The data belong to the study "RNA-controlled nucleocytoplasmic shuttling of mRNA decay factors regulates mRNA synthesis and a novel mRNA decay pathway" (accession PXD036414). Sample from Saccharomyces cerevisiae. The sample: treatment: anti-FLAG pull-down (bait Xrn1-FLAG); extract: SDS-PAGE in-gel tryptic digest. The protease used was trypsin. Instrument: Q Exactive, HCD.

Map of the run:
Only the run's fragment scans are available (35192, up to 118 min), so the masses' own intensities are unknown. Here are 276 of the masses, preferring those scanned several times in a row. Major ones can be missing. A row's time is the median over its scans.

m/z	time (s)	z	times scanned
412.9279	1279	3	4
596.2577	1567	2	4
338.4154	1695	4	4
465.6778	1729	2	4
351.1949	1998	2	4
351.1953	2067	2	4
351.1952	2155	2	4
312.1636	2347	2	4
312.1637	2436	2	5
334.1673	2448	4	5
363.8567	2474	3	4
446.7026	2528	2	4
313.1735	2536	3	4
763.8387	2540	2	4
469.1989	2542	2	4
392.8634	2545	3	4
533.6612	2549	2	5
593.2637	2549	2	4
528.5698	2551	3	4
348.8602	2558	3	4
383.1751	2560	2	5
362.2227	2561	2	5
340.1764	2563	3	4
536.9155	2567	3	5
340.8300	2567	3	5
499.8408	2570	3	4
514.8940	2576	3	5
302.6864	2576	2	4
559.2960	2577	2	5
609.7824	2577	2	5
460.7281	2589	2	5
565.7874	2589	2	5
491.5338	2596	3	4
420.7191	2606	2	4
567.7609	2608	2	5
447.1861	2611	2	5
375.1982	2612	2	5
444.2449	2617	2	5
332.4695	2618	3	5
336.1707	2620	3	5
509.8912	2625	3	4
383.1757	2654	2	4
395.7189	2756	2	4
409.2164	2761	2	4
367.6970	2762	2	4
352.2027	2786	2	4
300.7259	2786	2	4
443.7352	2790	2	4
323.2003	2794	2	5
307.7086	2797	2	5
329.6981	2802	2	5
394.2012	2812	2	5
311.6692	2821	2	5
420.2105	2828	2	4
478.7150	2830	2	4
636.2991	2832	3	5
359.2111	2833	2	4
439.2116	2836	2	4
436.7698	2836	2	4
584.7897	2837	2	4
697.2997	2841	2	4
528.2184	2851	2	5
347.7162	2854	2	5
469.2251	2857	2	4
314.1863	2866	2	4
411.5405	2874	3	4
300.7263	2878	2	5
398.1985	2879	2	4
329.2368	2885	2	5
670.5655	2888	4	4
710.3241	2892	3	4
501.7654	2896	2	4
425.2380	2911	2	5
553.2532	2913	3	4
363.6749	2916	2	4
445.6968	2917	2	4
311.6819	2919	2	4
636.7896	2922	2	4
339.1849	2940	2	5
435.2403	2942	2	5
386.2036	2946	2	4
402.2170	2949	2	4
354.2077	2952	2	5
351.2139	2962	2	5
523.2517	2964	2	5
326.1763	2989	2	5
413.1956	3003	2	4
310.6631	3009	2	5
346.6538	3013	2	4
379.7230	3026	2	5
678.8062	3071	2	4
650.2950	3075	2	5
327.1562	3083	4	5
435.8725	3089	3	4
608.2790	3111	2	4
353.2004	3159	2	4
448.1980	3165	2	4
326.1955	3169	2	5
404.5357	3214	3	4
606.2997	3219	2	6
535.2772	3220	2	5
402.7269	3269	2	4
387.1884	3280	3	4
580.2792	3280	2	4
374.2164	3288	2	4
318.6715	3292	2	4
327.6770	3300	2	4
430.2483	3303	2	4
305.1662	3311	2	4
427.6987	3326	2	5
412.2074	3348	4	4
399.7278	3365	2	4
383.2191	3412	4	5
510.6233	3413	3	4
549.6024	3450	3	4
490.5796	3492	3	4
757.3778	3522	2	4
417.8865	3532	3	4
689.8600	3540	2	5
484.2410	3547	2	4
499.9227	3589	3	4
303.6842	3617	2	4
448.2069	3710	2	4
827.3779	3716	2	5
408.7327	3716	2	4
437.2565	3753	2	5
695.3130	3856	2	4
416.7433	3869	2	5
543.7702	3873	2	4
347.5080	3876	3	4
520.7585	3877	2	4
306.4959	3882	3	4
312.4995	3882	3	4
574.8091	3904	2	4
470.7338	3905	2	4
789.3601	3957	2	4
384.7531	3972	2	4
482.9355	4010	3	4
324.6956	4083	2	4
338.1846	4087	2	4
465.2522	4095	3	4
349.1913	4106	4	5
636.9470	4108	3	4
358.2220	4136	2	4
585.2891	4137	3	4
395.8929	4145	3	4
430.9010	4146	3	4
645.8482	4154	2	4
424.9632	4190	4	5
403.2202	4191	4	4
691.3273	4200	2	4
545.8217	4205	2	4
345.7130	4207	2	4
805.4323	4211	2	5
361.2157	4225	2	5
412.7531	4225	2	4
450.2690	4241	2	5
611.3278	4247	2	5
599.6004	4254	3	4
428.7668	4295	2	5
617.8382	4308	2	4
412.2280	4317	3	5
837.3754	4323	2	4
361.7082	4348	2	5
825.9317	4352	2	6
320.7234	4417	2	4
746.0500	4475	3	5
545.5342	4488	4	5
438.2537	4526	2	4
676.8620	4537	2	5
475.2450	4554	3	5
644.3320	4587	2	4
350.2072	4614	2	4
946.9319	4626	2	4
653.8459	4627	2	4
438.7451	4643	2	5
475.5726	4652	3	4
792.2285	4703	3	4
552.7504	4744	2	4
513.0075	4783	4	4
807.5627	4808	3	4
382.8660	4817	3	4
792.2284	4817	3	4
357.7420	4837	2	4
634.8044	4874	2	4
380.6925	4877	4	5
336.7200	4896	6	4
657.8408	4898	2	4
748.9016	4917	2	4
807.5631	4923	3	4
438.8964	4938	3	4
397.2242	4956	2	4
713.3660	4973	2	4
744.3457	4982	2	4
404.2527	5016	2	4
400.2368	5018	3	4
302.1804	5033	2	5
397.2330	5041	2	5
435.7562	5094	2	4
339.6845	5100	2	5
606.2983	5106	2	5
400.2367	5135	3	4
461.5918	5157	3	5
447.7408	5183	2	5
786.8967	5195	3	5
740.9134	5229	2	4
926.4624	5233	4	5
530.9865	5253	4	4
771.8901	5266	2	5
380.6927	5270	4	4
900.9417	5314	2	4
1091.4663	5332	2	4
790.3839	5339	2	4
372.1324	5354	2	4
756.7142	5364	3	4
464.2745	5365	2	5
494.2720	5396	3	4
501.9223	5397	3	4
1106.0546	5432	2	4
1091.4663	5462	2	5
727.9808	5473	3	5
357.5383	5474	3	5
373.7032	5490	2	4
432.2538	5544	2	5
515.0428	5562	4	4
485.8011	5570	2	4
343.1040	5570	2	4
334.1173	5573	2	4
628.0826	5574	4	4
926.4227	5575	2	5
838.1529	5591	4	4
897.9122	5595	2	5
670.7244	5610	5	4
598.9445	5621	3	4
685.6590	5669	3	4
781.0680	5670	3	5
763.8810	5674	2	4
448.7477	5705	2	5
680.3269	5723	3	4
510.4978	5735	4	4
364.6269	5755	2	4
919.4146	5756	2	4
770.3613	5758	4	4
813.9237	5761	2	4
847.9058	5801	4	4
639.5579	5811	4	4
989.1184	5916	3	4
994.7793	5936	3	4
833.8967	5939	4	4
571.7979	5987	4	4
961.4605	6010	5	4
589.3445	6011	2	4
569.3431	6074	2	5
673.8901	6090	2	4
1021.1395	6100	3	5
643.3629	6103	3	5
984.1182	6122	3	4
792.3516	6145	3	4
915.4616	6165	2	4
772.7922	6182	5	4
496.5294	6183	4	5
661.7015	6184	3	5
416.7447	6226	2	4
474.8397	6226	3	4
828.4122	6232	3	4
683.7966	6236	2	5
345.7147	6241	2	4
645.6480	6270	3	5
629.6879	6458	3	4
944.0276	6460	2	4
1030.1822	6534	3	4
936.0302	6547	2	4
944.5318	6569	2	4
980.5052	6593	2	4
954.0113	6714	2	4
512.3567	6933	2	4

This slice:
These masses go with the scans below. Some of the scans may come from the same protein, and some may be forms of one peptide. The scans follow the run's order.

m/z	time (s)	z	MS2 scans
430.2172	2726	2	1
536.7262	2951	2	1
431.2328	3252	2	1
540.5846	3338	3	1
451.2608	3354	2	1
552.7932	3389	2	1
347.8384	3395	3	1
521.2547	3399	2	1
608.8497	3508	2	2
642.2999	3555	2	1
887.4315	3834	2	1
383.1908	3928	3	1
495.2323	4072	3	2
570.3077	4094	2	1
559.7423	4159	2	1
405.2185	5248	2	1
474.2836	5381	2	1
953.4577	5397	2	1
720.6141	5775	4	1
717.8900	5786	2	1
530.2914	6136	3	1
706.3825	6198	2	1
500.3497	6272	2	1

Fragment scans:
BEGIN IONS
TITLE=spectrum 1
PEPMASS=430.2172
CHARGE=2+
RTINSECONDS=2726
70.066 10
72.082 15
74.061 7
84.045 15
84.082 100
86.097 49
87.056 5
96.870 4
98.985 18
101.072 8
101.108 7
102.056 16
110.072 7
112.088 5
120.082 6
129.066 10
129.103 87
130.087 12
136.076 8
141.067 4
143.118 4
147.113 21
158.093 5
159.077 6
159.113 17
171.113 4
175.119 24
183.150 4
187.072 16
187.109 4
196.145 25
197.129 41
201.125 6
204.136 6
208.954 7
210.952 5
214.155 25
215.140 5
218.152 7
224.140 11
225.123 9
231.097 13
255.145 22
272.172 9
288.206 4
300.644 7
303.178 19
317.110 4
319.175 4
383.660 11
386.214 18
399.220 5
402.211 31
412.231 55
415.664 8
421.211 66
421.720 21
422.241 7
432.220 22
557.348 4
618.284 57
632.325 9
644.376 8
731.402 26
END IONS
Interpretation: QIGEEQR, fairly high
Protein: Nucleolar complex protein 14 (NOP14, Q99207)
Ion assignments: 84.045 is immonium E-H2O, 86.097 is immonium L/I, 101.072 is a1, 102.056 is immonium E, 112.088 is immonium R-NH3, 158.093 is y1-NH3, 175.119 is y1, 214.155 is a2, 224.140 is b2-H2O, 225.123 is b2-NH3, 300.644 is y5-H2O²⁺, 303.178 is y2, 421.211 is prec-H2O²⁺, 432.220 is y3, 618.284 is y5

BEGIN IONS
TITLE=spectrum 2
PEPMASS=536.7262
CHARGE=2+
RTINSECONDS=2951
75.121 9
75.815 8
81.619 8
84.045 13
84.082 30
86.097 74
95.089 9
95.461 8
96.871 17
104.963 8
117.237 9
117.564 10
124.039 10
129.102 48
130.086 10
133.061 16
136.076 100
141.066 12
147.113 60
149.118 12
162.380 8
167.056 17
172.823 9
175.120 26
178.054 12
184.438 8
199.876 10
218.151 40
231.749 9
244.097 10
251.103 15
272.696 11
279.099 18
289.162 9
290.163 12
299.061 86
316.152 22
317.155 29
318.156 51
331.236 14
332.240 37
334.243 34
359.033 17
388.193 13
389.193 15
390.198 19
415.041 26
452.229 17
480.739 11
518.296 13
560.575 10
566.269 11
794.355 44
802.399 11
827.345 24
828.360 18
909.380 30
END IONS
Interpretation: YDGGNNNYR, high
Protein: 5'-3' exoribonuclease 2 (RAT1, Q02792)
Ion assignments: 136.076 is immonium Y, 175.120 is y1, 251.103 is a2, 279.099 is b2, 452.229 is y3, 566.269 is y4, 794.355 is y7, 909.380 is y8

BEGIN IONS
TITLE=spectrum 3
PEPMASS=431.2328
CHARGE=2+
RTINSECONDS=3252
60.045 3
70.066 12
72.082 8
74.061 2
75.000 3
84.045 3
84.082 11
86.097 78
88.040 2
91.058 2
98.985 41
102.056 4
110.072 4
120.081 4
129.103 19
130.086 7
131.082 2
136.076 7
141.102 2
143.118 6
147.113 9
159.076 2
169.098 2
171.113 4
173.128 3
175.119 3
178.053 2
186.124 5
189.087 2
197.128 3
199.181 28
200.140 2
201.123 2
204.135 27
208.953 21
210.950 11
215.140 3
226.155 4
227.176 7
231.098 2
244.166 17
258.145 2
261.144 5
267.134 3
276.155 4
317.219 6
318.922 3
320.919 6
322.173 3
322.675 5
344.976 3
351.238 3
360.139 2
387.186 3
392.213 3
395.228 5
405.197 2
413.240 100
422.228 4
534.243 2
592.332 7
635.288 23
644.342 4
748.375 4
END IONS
Interpretation: LLTEEEK, high
Protein: Nucleolar complex protein 14 (NOP14, Q99207)
Ion assignments: 74.061 is immonium T, 84.045 is immonium E-H2O, 84.082 is immonium K-NH3, 86.097 is immonium L/I, 102.056 is immonium E, 129.103 is y1-H2O, 130.086 is y1-NH3, 147.113 is y1, 199.181 is a2, 227.176 is b2, 258.145 is y2-H2O, 276.155 is y2, 360.139 is internal TEE, 387.186 is y3-H2O, 405.197 is y3, 422.228 is prec-H2O²⁺, 534.243 is y4, 635.288 is y5, 748.375 is y6

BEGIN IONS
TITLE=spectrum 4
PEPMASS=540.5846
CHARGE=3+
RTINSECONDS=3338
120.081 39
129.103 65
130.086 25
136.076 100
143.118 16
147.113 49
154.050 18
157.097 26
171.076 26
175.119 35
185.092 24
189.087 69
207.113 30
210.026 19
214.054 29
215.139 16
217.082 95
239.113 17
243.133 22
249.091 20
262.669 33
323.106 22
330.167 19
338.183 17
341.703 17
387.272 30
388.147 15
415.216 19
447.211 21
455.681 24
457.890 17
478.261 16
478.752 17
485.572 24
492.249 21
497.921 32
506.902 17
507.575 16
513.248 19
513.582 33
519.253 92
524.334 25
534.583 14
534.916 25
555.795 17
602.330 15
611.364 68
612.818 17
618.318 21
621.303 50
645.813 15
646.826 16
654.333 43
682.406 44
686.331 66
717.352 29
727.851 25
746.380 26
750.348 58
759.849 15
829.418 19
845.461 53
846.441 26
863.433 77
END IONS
Interpretation: TM(+15.99)M(+15.99)NHQYASHVLR, high
Protein: Nucleolar protein 9 (NOP9, P47077)
Ion assignments: 136.076 is immonium Y, 175.119 is y1, 185.092 is b2-CH4SO, 249.091 is b2, 262.669 is y4²⁺, 341.703 is y6²⁺, 387.272 is y3, 388.147 is b6²⁺, 457.890 is y11³⁺, 478.261 is y8-H2O²⁺, 478.752 is y8-NH3²⁺, 506.902 is y12³⁺, 519.253 is prec-CH4SO³⁺, 524.334 is y4, 534.583 is prec-H2O³⁺, 534.916 is prec-NH3³⁺, 555.795 is y9²⁺, 611.364 is y5, 612.818 is y10²⁺, 654.333 is y11-CH4SO²⁺, 682.406 is y6, 686.331 is y11²⁺, 727.851 is y12-CH4SO²⁺, 759.849 is y12²⁺, 845.461 is y7

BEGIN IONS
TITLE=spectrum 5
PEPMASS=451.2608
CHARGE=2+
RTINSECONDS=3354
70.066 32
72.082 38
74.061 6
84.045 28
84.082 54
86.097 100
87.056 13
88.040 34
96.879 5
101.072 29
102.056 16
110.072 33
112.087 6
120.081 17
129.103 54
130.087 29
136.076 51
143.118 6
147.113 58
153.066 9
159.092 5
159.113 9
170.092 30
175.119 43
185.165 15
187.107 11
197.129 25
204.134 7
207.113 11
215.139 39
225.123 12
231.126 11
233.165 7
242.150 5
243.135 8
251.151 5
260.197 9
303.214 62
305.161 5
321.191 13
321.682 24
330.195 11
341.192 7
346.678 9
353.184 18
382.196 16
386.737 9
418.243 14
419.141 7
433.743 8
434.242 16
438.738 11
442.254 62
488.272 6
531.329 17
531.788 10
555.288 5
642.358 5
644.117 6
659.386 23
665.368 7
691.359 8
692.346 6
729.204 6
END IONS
Interpretation: ELQLDKR, high
Protein: Nucleolar complex protein 14 (NOP14, Q99207)
Ion assignments: 84.045 is immonium E-H2O, 84.082 is immonium K-NH3, 86.097 is immonium L/I, 88.040 is immonium D, 101.072 is immonium Q, 102.056 is a1, 112.087 is immonium R-NH3, 175.119 is y1, 215.139 is a2, 225.123 is b2-H2O, 243.135 is b2, 303.214 is y2, 321.191 is y5-H2O²⁺, 321.682 is y5-NH3²⁺, 330.195 is y5²⁺, 353.184 is b3-H2O, 386.737 is y6²⁺, 418.243 is y3, 442.254 is prec-H2O²⁺, 531.329 is y4, 642.358 is y5-NH3, 659.386 is y5

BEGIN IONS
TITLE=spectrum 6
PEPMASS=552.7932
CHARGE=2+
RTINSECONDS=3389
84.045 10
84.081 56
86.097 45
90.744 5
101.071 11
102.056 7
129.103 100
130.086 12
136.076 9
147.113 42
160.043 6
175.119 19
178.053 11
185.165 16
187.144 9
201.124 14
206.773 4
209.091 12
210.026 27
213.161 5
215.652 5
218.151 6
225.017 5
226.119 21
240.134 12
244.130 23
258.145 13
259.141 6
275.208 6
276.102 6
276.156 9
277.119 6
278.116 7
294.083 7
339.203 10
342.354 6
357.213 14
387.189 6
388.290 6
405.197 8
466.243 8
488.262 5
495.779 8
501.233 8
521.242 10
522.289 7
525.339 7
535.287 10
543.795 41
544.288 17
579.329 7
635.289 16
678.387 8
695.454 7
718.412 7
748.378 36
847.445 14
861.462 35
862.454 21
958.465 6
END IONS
Against scan 3, the neutral mass is about 243.12 Da heavier. Recurring here: scan 3's y1, y2, y3, y5 and y6.
Interpretation: DKLLTEEEK, high
Protein: Nucleolar complex protein 14 (NOP14, Q99207)
Ion assignments: 84.045 is immonium E-H2O, 84.081 is immonium K-NH3, 86.097 is immonium L/I, 102.056 is immonium E, 129.103 is y1-H2O, 130.086 is y1-NH3, 147.113 is y1, 226.119 is b2-H2O, 244.130 is b2, 258.145 is y2-H2O, 276.156 is y2, 339.203 is b3-H2O, 357.213 is b3, 387.189 is y3-H2O, 405.197 is y3, 543.795 is prec-H2O²⁺, 544.288 is prec-NH3²⁺, 635.289 is y5, 748.378 is y6, 861.462 is y7, 958.465 is b8

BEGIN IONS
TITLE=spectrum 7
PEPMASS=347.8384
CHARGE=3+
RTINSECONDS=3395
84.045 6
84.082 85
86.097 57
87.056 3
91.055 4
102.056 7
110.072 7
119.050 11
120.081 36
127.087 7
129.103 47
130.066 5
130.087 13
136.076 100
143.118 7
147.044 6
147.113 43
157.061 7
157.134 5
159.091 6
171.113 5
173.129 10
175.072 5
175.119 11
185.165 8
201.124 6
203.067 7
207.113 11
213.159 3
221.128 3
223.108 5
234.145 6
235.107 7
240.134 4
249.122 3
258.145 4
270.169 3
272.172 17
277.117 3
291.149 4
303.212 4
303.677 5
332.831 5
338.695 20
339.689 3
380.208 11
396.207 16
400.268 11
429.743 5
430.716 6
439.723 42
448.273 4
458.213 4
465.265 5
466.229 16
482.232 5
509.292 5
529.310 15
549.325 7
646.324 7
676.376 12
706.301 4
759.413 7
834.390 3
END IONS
Interpretation: YSDFEKPR, high
Protein: Nucleolar complex protein 14 (NOP14, Q99207)
Ion assignments: 84.045 is immonium E-H2O, 84.082 is immonium K-NH3, 102.056 is immonium E, 120.081 is immonium F, 136.076 is immonium Y, 175.119 is y1, 223.108 is a2, 272.172 is y2, 338.695 is y5²⁺, 396.207 is y6²⁺, 400.268 is y3, 430.716 is y7-H2O²⁺, 439.723 is y7²⁺, 529.310 is y4, 676.376 is y5

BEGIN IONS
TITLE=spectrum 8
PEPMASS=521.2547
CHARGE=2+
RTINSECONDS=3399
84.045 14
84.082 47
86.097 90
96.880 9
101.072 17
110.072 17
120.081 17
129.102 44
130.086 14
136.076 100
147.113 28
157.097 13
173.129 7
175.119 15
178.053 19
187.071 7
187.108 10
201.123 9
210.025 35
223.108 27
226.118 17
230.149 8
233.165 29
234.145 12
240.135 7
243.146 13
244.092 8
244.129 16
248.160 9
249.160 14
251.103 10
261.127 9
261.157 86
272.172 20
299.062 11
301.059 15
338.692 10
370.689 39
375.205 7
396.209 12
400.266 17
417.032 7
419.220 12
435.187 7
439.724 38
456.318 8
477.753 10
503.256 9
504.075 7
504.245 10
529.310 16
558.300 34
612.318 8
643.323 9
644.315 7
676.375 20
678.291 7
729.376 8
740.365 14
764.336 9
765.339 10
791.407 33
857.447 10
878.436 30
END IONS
Same neutral mass as scan 7, at another charge and at about the same time. Shared peaks include scan 7's y1, y2, y3, y4, y5, y5²⁺, y6²⁺ and y7²⁺.
Interpretation: YSDFEKPR, high
Protein: Nucleolar complex protein 14 (NOP14, Q99207)
Ion assignments: 84.045 is immonium E-H2O, 84.082 is immonium K-NH3, 120.081 is immonium F, 136.076 is immonium Y, 175.119 is y1, 223.108 is a2, 251.103 is b2, 272.172 is y2, 338.692 is y5²⁺, 396.209 is y6²⁺, 400.266 is y3, 439.724 is y7²⁺, 529.310 is y4, 676.375 is y5, 791.407 is y6, 878.436 is y7

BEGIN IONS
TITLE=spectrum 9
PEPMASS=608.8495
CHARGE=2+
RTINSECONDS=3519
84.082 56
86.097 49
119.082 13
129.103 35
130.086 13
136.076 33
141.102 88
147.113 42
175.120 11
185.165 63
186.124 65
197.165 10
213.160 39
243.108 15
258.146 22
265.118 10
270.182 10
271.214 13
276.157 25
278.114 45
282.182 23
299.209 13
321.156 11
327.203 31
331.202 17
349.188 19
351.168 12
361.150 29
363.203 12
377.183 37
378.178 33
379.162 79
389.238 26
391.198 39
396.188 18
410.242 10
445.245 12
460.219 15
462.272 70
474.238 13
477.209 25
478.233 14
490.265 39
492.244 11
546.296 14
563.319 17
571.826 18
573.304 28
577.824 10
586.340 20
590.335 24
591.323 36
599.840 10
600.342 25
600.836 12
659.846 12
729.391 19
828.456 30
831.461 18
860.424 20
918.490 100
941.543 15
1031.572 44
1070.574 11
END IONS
Interpretation: no peptide assigned

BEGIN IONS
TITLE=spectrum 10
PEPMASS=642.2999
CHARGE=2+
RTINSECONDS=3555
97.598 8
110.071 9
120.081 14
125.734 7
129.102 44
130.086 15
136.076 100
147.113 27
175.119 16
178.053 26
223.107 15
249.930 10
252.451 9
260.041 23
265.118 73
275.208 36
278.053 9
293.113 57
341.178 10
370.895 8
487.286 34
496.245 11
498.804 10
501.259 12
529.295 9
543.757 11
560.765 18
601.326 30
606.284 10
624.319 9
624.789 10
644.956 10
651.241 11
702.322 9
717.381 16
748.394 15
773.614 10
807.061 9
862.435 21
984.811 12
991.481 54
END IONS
Interpretation: YEENFNPDKK, high
Protein: Nucleolar complex protein 14 (NOP14, Q99207)
Ion assignments: 120.081 is immonium F, 129.102 is y1-H2O, 130.086 is y1-NH3, 136.076 is immonium Y, 147.113 is y1, 265.118 is a2, 275.208 is y2, 293.113 is b2, 341.178 is internal PDK, 487.286 is y4, 496.245 is y8²⁺, 560.765 is y9²⁺, 601.326 is y5, 748.394 is y6, 862.435 is y7, 991.481 is y8

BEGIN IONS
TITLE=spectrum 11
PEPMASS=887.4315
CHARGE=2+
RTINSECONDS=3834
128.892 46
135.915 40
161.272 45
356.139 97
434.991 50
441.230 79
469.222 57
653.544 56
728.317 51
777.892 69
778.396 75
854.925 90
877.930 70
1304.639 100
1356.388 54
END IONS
Interpretation: M(+15.99)AHIVNTINTEEGAEK as its M+1 isotope, low
Protein: Nucleolar complex protein 14 (NOP14, Q99207), if the peptide is right
Ion assignments: 356.139 is b3, 441.230 is a4, 469.222 is b4, 777.892 is y14²⁺, 778.396 is y14²⁺ iso1, 854.925 is prec-CH4SO²⁺, 877.930 is prec-H2O²⁺, 1304.639 is y12

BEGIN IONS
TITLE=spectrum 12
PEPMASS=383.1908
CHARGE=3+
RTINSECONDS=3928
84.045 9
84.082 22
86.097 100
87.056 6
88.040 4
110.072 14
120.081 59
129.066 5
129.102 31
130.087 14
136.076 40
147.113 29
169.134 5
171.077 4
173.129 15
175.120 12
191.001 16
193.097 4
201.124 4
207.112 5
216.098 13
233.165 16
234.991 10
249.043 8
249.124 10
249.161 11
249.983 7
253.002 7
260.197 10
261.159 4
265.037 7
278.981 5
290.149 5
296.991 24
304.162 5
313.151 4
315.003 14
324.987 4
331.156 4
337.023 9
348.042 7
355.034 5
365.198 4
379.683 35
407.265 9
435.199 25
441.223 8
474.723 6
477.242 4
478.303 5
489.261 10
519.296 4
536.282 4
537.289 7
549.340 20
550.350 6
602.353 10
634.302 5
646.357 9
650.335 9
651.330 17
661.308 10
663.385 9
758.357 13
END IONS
Interpretation: LFEPGYHER, high
Protein: 5'-3' exoribonuclease 2 (RAT1, Q02792)
Ion assignments: 84.045 is immonium E-H2O, 86.097 is immonium L/I, 110.072 is immonium H, 120.081 is immonium F, 136.076 is immonium Y, 175.120 is y1, 233.165 is a2, 261.159 is b2, 304.162 is y2, 331.156 is y5²⁺, 379.683 is y6²⁺, 435.199 is y7-H2O²⁺, 441.223 is y3, 661.308 is y5, 758.357 is y6

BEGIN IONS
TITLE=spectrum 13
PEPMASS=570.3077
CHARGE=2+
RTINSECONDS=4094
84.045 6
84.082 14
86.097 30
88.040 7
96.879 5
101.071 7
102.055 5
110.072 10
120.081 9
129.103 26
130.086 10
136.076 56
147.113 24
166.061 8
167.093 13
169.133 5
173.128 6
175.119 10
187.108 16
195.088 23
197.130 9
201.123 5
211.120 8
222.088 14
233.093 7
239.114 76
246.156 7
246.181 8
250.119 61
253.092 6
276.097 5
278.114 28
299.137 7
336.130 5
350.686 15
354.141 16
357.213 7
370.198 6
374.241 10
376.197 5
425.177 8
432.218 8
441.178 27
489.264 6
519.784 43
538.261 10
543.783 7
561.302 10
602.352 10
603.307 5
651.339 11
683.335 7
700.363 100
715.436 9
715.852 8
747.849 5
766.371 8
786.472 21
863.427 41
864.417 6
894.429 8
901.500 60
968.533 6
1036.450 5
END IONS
Interpretation: THDALLDQVK, high
Protein: Nucleolar complex protein 14 (NOP14, Q99207)
Ion assignments: 84.045 is immonium Q-NH3, 84.082 is immonium K-NH3, 86.097 is immonium L/I, 88.040 is immonium D, 101.071 is immonium Q, 110.072 is immonium H, 129.103 is y1-H2O, 130.086 is y1-NH3, 147.113 is y1, 211.120 is a2, 239.114 is b2, 246.181 is y2, 253.092 is internal HD, 336.130 is b3-H2O, 354.141 is b3, 357.213 is y3-NH3, 374.241 is y3, 425.177 is b4, 489.264 is y4, 519.784 is y9²⁺, 538.261 is b5, 561.302 is prec-H2O²⁺, 602.352 is y5, 651.339 is b6, 715.436 is y6, 766.371 is b7, 786.472 is y7, 894.429 is b8, 901.500 is y8
Likely interfering peptide: NYYPVEEAR, charge 2, m/z 570.77; its peaks: 175.119 is y1, 246.156 is y2, 278.114 is b2, 441.178 is b3, 603.307 is y5, 700.363 is y6, 863.427 is y7

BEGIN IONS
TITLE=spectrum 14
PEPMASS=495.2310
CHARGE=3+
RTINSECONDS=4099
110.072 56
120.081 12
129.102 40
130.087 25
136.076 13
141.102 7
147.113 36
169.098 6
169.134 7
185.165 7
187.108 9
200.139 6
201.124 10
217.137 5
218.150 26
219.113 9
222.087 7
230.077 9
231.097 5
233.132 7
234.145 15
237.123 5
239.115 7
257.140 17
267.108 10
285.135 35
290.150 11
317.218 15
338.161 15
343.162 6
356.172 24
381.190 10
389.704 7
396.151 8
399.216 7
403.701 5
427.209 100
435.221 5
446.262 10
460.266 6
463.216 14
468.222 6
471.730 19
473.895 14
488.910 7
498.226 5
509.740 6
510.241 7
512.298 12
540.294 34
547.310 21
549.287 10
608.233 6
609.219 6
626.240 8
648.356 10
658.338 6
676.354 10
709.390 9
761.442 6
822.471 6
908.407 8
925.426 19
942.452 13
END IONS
Interpretation: M(+15.99)IDIKDNDDFNK, low
Protein: Nucleolar protein 9 (NOP9, P47077), if the peptide is right
Ion assignments: 120.081 is immonium F, 129.102 is y1-H2O, 130.087 is y1-NH3, 147.113 is y1, 233.132 is a2, 473.895 is prec-CH4SO³⁺, 498.226 is y8²⁺
Likely interfering peptide: NDLVSIDSK, charge 2, m/z 495.76; its peaks: 230.077 is b2, 234.145 is y2, 343.162 is b3, 549.287 is y5, 648.356 is y6, 761.442 is y7

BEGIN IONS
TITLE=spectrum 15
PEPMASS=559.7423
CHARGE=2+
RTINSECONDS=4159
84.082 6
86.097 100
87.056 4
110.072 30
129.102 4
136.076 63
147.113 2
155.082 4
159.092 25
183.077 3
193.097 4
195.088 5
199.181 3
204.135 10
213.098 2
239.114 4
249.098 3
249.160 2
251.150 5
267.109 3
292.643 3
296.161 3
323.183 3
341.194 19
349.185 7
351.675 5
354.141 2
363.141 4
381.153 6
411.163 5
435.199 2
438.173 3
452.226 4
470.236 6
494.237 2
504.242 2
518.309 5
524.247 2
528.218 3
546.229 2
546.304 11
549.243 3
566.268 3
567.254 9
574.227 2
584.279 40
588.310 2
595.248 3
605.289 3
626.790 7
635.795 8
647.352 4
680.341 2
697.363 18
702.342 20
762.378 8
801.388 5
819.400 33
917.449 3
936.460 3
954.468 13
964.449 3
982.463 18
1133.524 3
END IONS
Interpretation: DDWPTAEER, fairly high
Protein: Nucleolar protein 9 (NOP9, P47077)
Ion assignments: 159.092 is immonium W, 351.675 is y6²⁺, 504.242 is y4, 605.289 is y5, 702.342 is y6

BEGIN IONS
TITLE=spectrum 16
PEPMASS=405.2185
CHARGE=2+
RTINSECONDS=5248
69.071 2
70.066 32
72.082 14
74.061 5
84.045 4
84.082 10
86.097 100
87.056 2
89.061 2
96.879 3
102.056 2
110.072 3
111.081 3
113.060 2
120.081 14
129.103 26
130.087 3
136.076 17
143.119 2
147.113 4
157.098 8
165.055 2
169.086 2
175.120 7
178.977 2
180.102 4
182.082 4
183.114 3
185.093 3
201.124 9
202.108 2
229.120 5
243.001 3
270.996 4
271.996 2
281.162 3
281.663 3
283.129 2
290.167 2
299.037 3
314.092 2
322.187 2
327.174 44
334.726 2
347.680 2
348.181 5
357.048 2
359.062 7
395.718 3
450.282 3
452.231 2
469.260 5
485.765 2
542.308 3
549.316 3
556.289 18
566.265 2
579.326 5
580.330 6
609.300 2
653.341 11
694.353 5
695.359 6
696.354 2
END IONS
Interpretation: GVPSFFR, high
Protein: 5'-3' exoribonuclease 2 (RAT1, Q02792)
Ion assignments: 70.066 is immonium P, 72.082 is immonium V, 120.081 is immonium F, 129.103 is a2, 157.098 is b2, 175.120 is y1, 322.187 is y2, 327.174 is y5²⁺, 452.231 is y3-NH3, 469.260 is y3, 556.289 is y4, 653.341 is y5

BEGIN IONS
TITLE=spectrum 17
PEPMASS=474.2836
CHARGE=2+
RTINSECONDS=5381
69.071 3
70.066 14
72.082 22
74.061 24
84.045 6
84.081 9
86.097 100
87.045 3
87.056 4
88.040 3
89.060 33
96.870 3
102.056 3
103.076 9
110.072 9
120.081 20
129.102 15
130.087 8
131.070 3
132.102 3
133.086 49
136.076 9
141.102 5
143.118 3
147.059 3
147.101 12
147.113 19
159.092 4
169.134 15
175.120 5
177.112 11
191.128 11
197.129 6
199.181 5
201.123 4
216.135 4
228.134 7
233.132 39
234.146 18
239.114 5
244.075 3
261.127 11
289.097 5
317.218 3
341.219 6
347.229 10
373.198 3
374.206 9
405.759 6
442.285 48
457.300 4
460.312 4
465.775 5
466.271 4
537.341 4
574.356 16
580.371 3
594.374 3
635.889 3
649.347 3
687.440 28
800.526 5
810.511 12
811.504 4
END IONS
Interpretation: M(+15.99)LLNILSK, high
Protein: Nucleolar protein 9 (NOP9, P47077)
Ion assignments: 84.081 is immonium K-NH3, 86.097 is immonium L/I, 87.056 is immonium N, 129.102 is y1-H2O, 130.087 is y1-NH3, 147.113 is y1, 197.129 is b2-CH4SO, 216.135 is y2-H2O, 233.132 is a2, 234.146 is y2, 261.127 is b2, 341.219 is internal LLN, 347.229 is y3, 374.206 is b3, 442.285 is prec-CH4SO²⁺, 460.312 is y4, 465.775 is prec-NH3²⁺, 537.341 is b5-CH4SO, 574.356 is y5, 687.440 is y6, 800.526 is y7

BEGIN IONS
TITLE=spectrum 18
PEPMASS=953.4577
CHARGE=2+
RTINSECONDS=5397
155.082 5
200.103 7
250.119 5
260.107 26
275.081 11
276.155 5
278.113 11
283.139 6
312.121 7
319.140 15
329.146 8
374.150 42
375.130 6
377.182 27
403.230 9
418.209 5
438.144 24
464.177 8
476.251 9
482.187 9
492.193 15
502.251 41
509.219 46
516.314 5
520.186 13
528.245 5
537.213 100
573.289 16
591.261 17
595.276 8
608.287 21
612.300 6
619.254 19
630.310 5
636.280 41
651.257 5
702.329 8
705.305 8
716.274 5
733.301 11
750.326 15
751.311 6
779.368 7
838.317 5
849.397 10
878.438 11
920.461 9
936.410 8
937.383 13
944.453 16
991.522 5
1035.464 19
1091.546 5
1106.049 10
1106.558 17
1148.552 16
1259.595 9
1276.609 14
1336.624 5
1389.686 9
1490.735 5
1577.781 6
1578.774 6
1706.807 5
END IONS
Interpretation: QAESTLQLDAFEAPEEK, high
Protein: Nucleolar protein 9 (NOP9, P47077)
Ion assignments: 200.103 is b2, 276.155 is y2, 312.121 is b3-NH3, 329.146 is b3, 502.251 is y4, 573.289 is y5, 612.300 is b6-H2O, 630.310 is b6, 702.329 is y6, 849.397 is y7, 944.453 is prec-H2O²⁺, 1035.464 is y9, 1148.552 is y10, 1259.595 is y11-NH3, 1276.609 is y11, 1389.686 is y12, 1490.735 is y13, 1577.781 is y14, 1578.774 is y14 iso1, 1706.807 is y15

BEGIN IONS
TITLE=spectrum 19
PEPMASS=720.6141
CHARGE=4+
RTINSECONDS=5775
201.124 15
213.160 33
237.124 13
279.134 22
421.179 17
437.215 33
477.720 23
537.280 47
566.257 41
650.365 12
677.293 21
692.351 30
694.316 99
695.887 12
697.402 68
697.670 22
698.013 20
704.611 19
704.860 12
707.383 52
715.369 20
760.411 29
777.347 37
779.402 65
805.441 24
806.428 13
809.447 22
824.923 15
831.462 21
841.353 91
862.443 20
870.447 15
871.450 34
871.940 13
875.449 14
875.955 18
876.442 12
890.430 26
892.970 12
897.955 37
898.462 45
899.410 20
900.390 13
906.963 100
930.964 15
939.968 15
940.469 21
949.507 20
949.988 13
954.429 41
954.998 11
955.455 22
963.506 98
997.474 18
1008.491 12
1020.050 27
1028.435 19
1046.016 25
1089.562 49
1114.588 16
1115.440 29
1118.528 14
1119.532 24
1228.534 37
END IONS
Interpretation: LANHGQAILC(+57.02)TIHQPSAILM(+15.99)QEFDR, fairly high
Protein: Pleiotropic ABC efflux transporter of multiple drugs (PDR5, P33302)
Ion assignments: 421.179 is y6²⁺, 437.215 is y3, 477.720 is y7²⁺, 566.257 is y4, 677.293 is y5-NH3, 692.351 is b7, 694.316 is y5, 704.611 is prec-CH4SO⁴⁺, 704.860 is prec-CH4SO⁴⁺ iso1, 715.369 is b13²⁺, 779.402 is b14²⁺, 841.353 is y6, 862.443 is b16-H2O²⁺, 871.450 is b16²⁺, 897.955 is b17-H2O²⁺, 898.462 is b17-H2O²⁺ iso1, 906.963 is b17²⁺, 954.429 is y7, 954.998 is b18-NH3²⁺, 963.506 is b18²⁺, 1020.050 is b19²⁺

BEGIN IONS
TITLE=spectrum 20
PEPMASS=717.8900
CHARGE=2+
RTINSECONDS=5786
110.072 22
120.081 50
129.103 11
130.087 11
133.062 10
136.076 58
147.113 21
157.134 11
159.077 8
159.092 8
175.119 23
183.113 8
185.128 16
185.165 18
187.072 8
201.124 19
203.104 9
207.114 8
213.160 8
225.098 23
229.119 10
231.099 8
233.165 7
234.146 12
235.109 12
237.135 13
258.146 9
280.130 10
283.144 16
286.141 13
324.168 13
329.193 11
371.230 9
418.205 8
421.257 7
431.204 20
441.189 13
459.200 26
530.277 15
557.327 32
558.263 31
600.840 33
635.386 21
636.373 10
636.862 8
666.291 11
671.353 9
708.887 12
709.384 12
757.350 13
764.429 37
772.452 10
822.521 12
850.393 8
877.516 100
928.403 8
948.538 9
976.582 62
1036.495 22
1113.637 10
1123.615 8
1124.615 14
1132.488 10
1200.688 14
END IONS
Interpretation: YASHVLETLFVR, high
Protein: Nucleolar protein 9 (NOP9, P47077)
Ion assignments: 110.072 is immonium H, 120.081 is immonium F, 136.076 is immonium Y, 159.077 is internal AS, 175.119 is y1, 185.165 is internal VL-CO, 203.104 is internal ET-CO, 207.114 is a2, 213.160 is internal VL, 225.098 is internal SH, 231.099 is internal ET, 235.109 is b2, 237.135 is internal HV, 324.168 is internal SHV, 421.257 is y3, 431.204 is a4, 441.189 is b4-H2O, 459.200 is b4, 530.277 is a5, 557.327 is y9²⁺, 558.263 is b5, 600.840 is y10²⁺, 635.386 is y5, 671.353 is b6, 708.887 is prec-H2O²⁺, 709.384 is prec-NH3²⁺, 764.429 is y6, 877.516 is y7, 976.582 is y8, 1113.637 is y9, 1200.688 is y10

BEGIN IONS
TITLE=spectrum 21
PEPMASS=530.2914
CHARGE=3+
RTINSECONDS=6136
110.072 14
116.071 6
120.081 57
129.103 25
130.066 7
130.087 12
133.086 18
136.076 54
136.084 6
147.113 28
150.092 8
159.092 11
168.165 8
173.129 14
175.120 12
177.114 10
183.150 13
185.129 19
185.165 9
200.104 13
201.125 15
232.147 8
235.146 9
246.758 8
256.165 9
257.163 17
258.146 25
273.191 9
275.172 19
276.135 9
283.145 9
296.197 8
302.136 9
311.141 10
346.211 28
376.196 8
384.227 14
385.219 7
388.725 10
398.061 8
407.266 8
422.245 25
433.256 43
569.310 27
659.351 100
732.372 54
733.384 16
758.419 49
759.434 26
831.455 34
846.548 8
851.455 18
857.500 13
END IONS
Interpretation: RYIPEVVYFFQK, high
Protein: Nucleolar complex protein 14 (NOP14, Q99207)
Ion assignments: 120.081 is immonium F, 129.103 is y1-H2O, 130.087 is y1-NH3, 136.076 is immonium Y, 147.113 is y1, 257.163 is y2-H2O, 258.146 is y2-NH3, 275.172 is y2, 276.135 is internal FQ, 283.145 is internal YF-CO, 311.141 is internal YF, 422.245 is y3, 433.256 is b3, 569.310 is y4, 659.351 is b5, 732.372 is y5, 758.419 is b6, 831.455 is y6, 857.500 is b7

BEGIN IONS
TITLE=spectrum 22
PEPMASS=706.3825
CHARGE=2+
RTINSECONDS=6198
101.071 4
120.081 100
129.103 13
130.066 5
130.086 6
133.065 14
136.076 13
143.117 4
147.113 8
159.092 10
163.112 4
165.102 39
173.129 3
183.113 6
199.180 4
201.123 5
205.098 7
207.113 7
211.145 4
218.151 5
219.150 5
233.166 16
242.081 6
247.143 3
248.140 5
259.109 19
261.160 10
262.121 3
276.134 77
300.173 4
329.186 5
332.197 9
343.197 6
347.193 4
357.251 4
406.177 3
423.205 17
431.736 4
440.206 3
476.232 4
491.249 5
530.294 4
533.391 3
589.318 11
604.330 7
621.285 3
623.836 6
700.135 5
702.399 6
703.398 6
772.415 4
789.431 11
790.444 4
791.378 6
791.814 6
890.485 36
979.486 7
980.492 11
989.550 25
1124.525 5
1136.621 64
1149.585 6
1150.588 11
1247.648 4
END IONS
Interpretation: FQFVTSIIEEAK, fairly high
Protein: Nucleolar protein 9 (NOP9, P47077)
Ion assignments: 101.071 is immonium Q, 120.081 is immonium F, 129.103 is y1-H2O, 130.086 is y1-NH3, 147.113 is y1, 201.123 is y2-NH3, 218.151 is y2, 219.150 is internal FV-CO, 247.143 is internal FV, 248.140 is a2, 259.109 is b2-NH3, 276.134 is b2, 329.186 is y3-H2O, 343.197 is y6-NH3²⁺, 347.193 is y3, 406.177 is b3-NH3, 423.205 is b3, 476.232 is y4, 589.318 is y5, 623.836 is y11-H2O²⁺, 702.399 is y6, 772.415 is y7-NH3, 789.431 is y7, 890.485 is y8, 989.550 is y9, 1136.621 is y10, 1247.648 is b11-H2O

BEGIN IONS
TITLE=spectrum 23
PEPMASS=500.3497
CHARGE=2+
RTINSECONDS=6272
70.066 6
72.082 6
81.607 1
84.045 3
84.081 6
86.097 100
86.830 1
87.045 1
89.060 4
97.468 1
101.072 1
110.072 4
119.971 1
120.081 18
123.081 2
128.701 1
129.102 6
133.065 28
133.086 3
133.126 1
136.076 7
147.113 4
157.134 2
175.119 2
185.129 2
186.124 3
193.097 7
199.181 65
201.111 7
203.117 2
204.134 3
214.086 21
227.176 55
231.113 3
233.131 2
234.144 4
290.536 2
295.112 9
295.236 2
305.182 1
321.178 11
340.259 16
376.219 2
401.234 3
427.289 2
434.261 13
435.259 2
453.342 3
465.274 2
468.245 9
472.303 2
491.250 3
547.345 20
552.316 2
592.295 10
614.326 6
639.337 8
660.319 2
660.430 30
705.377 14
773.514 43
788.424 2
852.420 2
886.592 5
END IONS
Interpretation: LLILILSSK, fairly high
Protein: Nucleolar protein 9 (NOP9, P47077)
Ion assignments: 84.081 is immonium K-NH3, 86.097 is immonium L/I, 129.102 is y1-H2O, 147.113 is y1, 199.181 is a2, 227.176 is b2, 234.144 is y2, 321.178 is y3, 340.259 is b3, 427.289 is internal LILS, 434.261 is y4, 453.342 is b4, 547.345 is y5, 660.430 is y6, 773.514 is y7, 886.592 is y8

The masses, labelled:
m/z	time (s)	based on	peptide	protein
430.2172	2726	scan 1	QIGEEQR	NOP14
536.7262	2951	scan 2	YDGGNNNYR	RAT1
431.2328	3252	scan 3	LLTEEEK	NOP14
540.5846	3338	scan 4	TM(+15.99)M(+15.99)NHQYASHVLR	NOP9
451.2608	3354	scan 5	ELQLDKR	NOP14
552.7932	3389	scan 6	DKLLTEEEK	NOP14
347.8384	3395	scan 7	YSDFEKPR	NOP14
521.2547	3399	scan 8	YSDFEKPR	NOP14
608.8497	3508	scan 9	unknown	-
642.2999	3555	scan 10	YEENFNPDKK	NOP14
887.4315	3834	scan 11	M(+15.99)AHIVNTINTEEGAEK as its M+1 isotope (uncertain)	NOP14, if the peptide is right
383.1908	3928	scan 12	LFEPGYHER	RAT1
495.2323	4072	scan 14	M(+15.99)IDIKDNDDFNK (uncertain)	NOP9, if the peptide is right
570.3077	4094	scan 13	THDALLDQVK	NOP14
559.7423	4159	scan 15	DDWPTAEER	NOP9
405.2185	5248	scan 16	GVPSFFR	RAT1
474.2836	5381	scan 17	M(+15.99)LLNILSK	NOP9
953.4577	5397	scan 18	QAESTLQLDAFEAPEEK	NOP9
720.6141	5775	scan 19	LANHGQAILC(+57.02)TIHQPSAILM(+15.99)QEFDR	PDR5
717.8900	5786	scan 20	YASHVLETLFVR	NOP9
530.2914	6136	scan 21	RYIPEVVYFFQK	NOP14
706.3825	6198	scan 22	FQFVTSIIEEAK	NOP9
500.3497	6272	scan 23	LLILILSSK	NOP9

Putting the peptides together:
- Scans 1, 3, 5, 6, 7, 8, 10, 13 and 21: 8 peptides of Nucleolar complex protein 14 (NOP14, Q99207). These scans cover residues 89-95, 121-129, 276-282, 383-392, 559-570, 675-682 and 717-726 of its 810 residues. Scan 11 may belong here too.
- Scans 2, 12 and 16: 3 peptides of 5'-3' exoribonuclease 2 (RAT1, Q02792). These scans cover residues 2-8, 599-607 and 957-965 of its 1006 residues.
- Scans 4, 15, 17, 18, 20, 22 and 23: 7 peptides of Nucleolar protein 9 (NOP9, P47077). These scans cover residues 66-94, 141-152, 195-216, 477-485 and 546-553 of its 666 residues. Scan 14 may belong here too.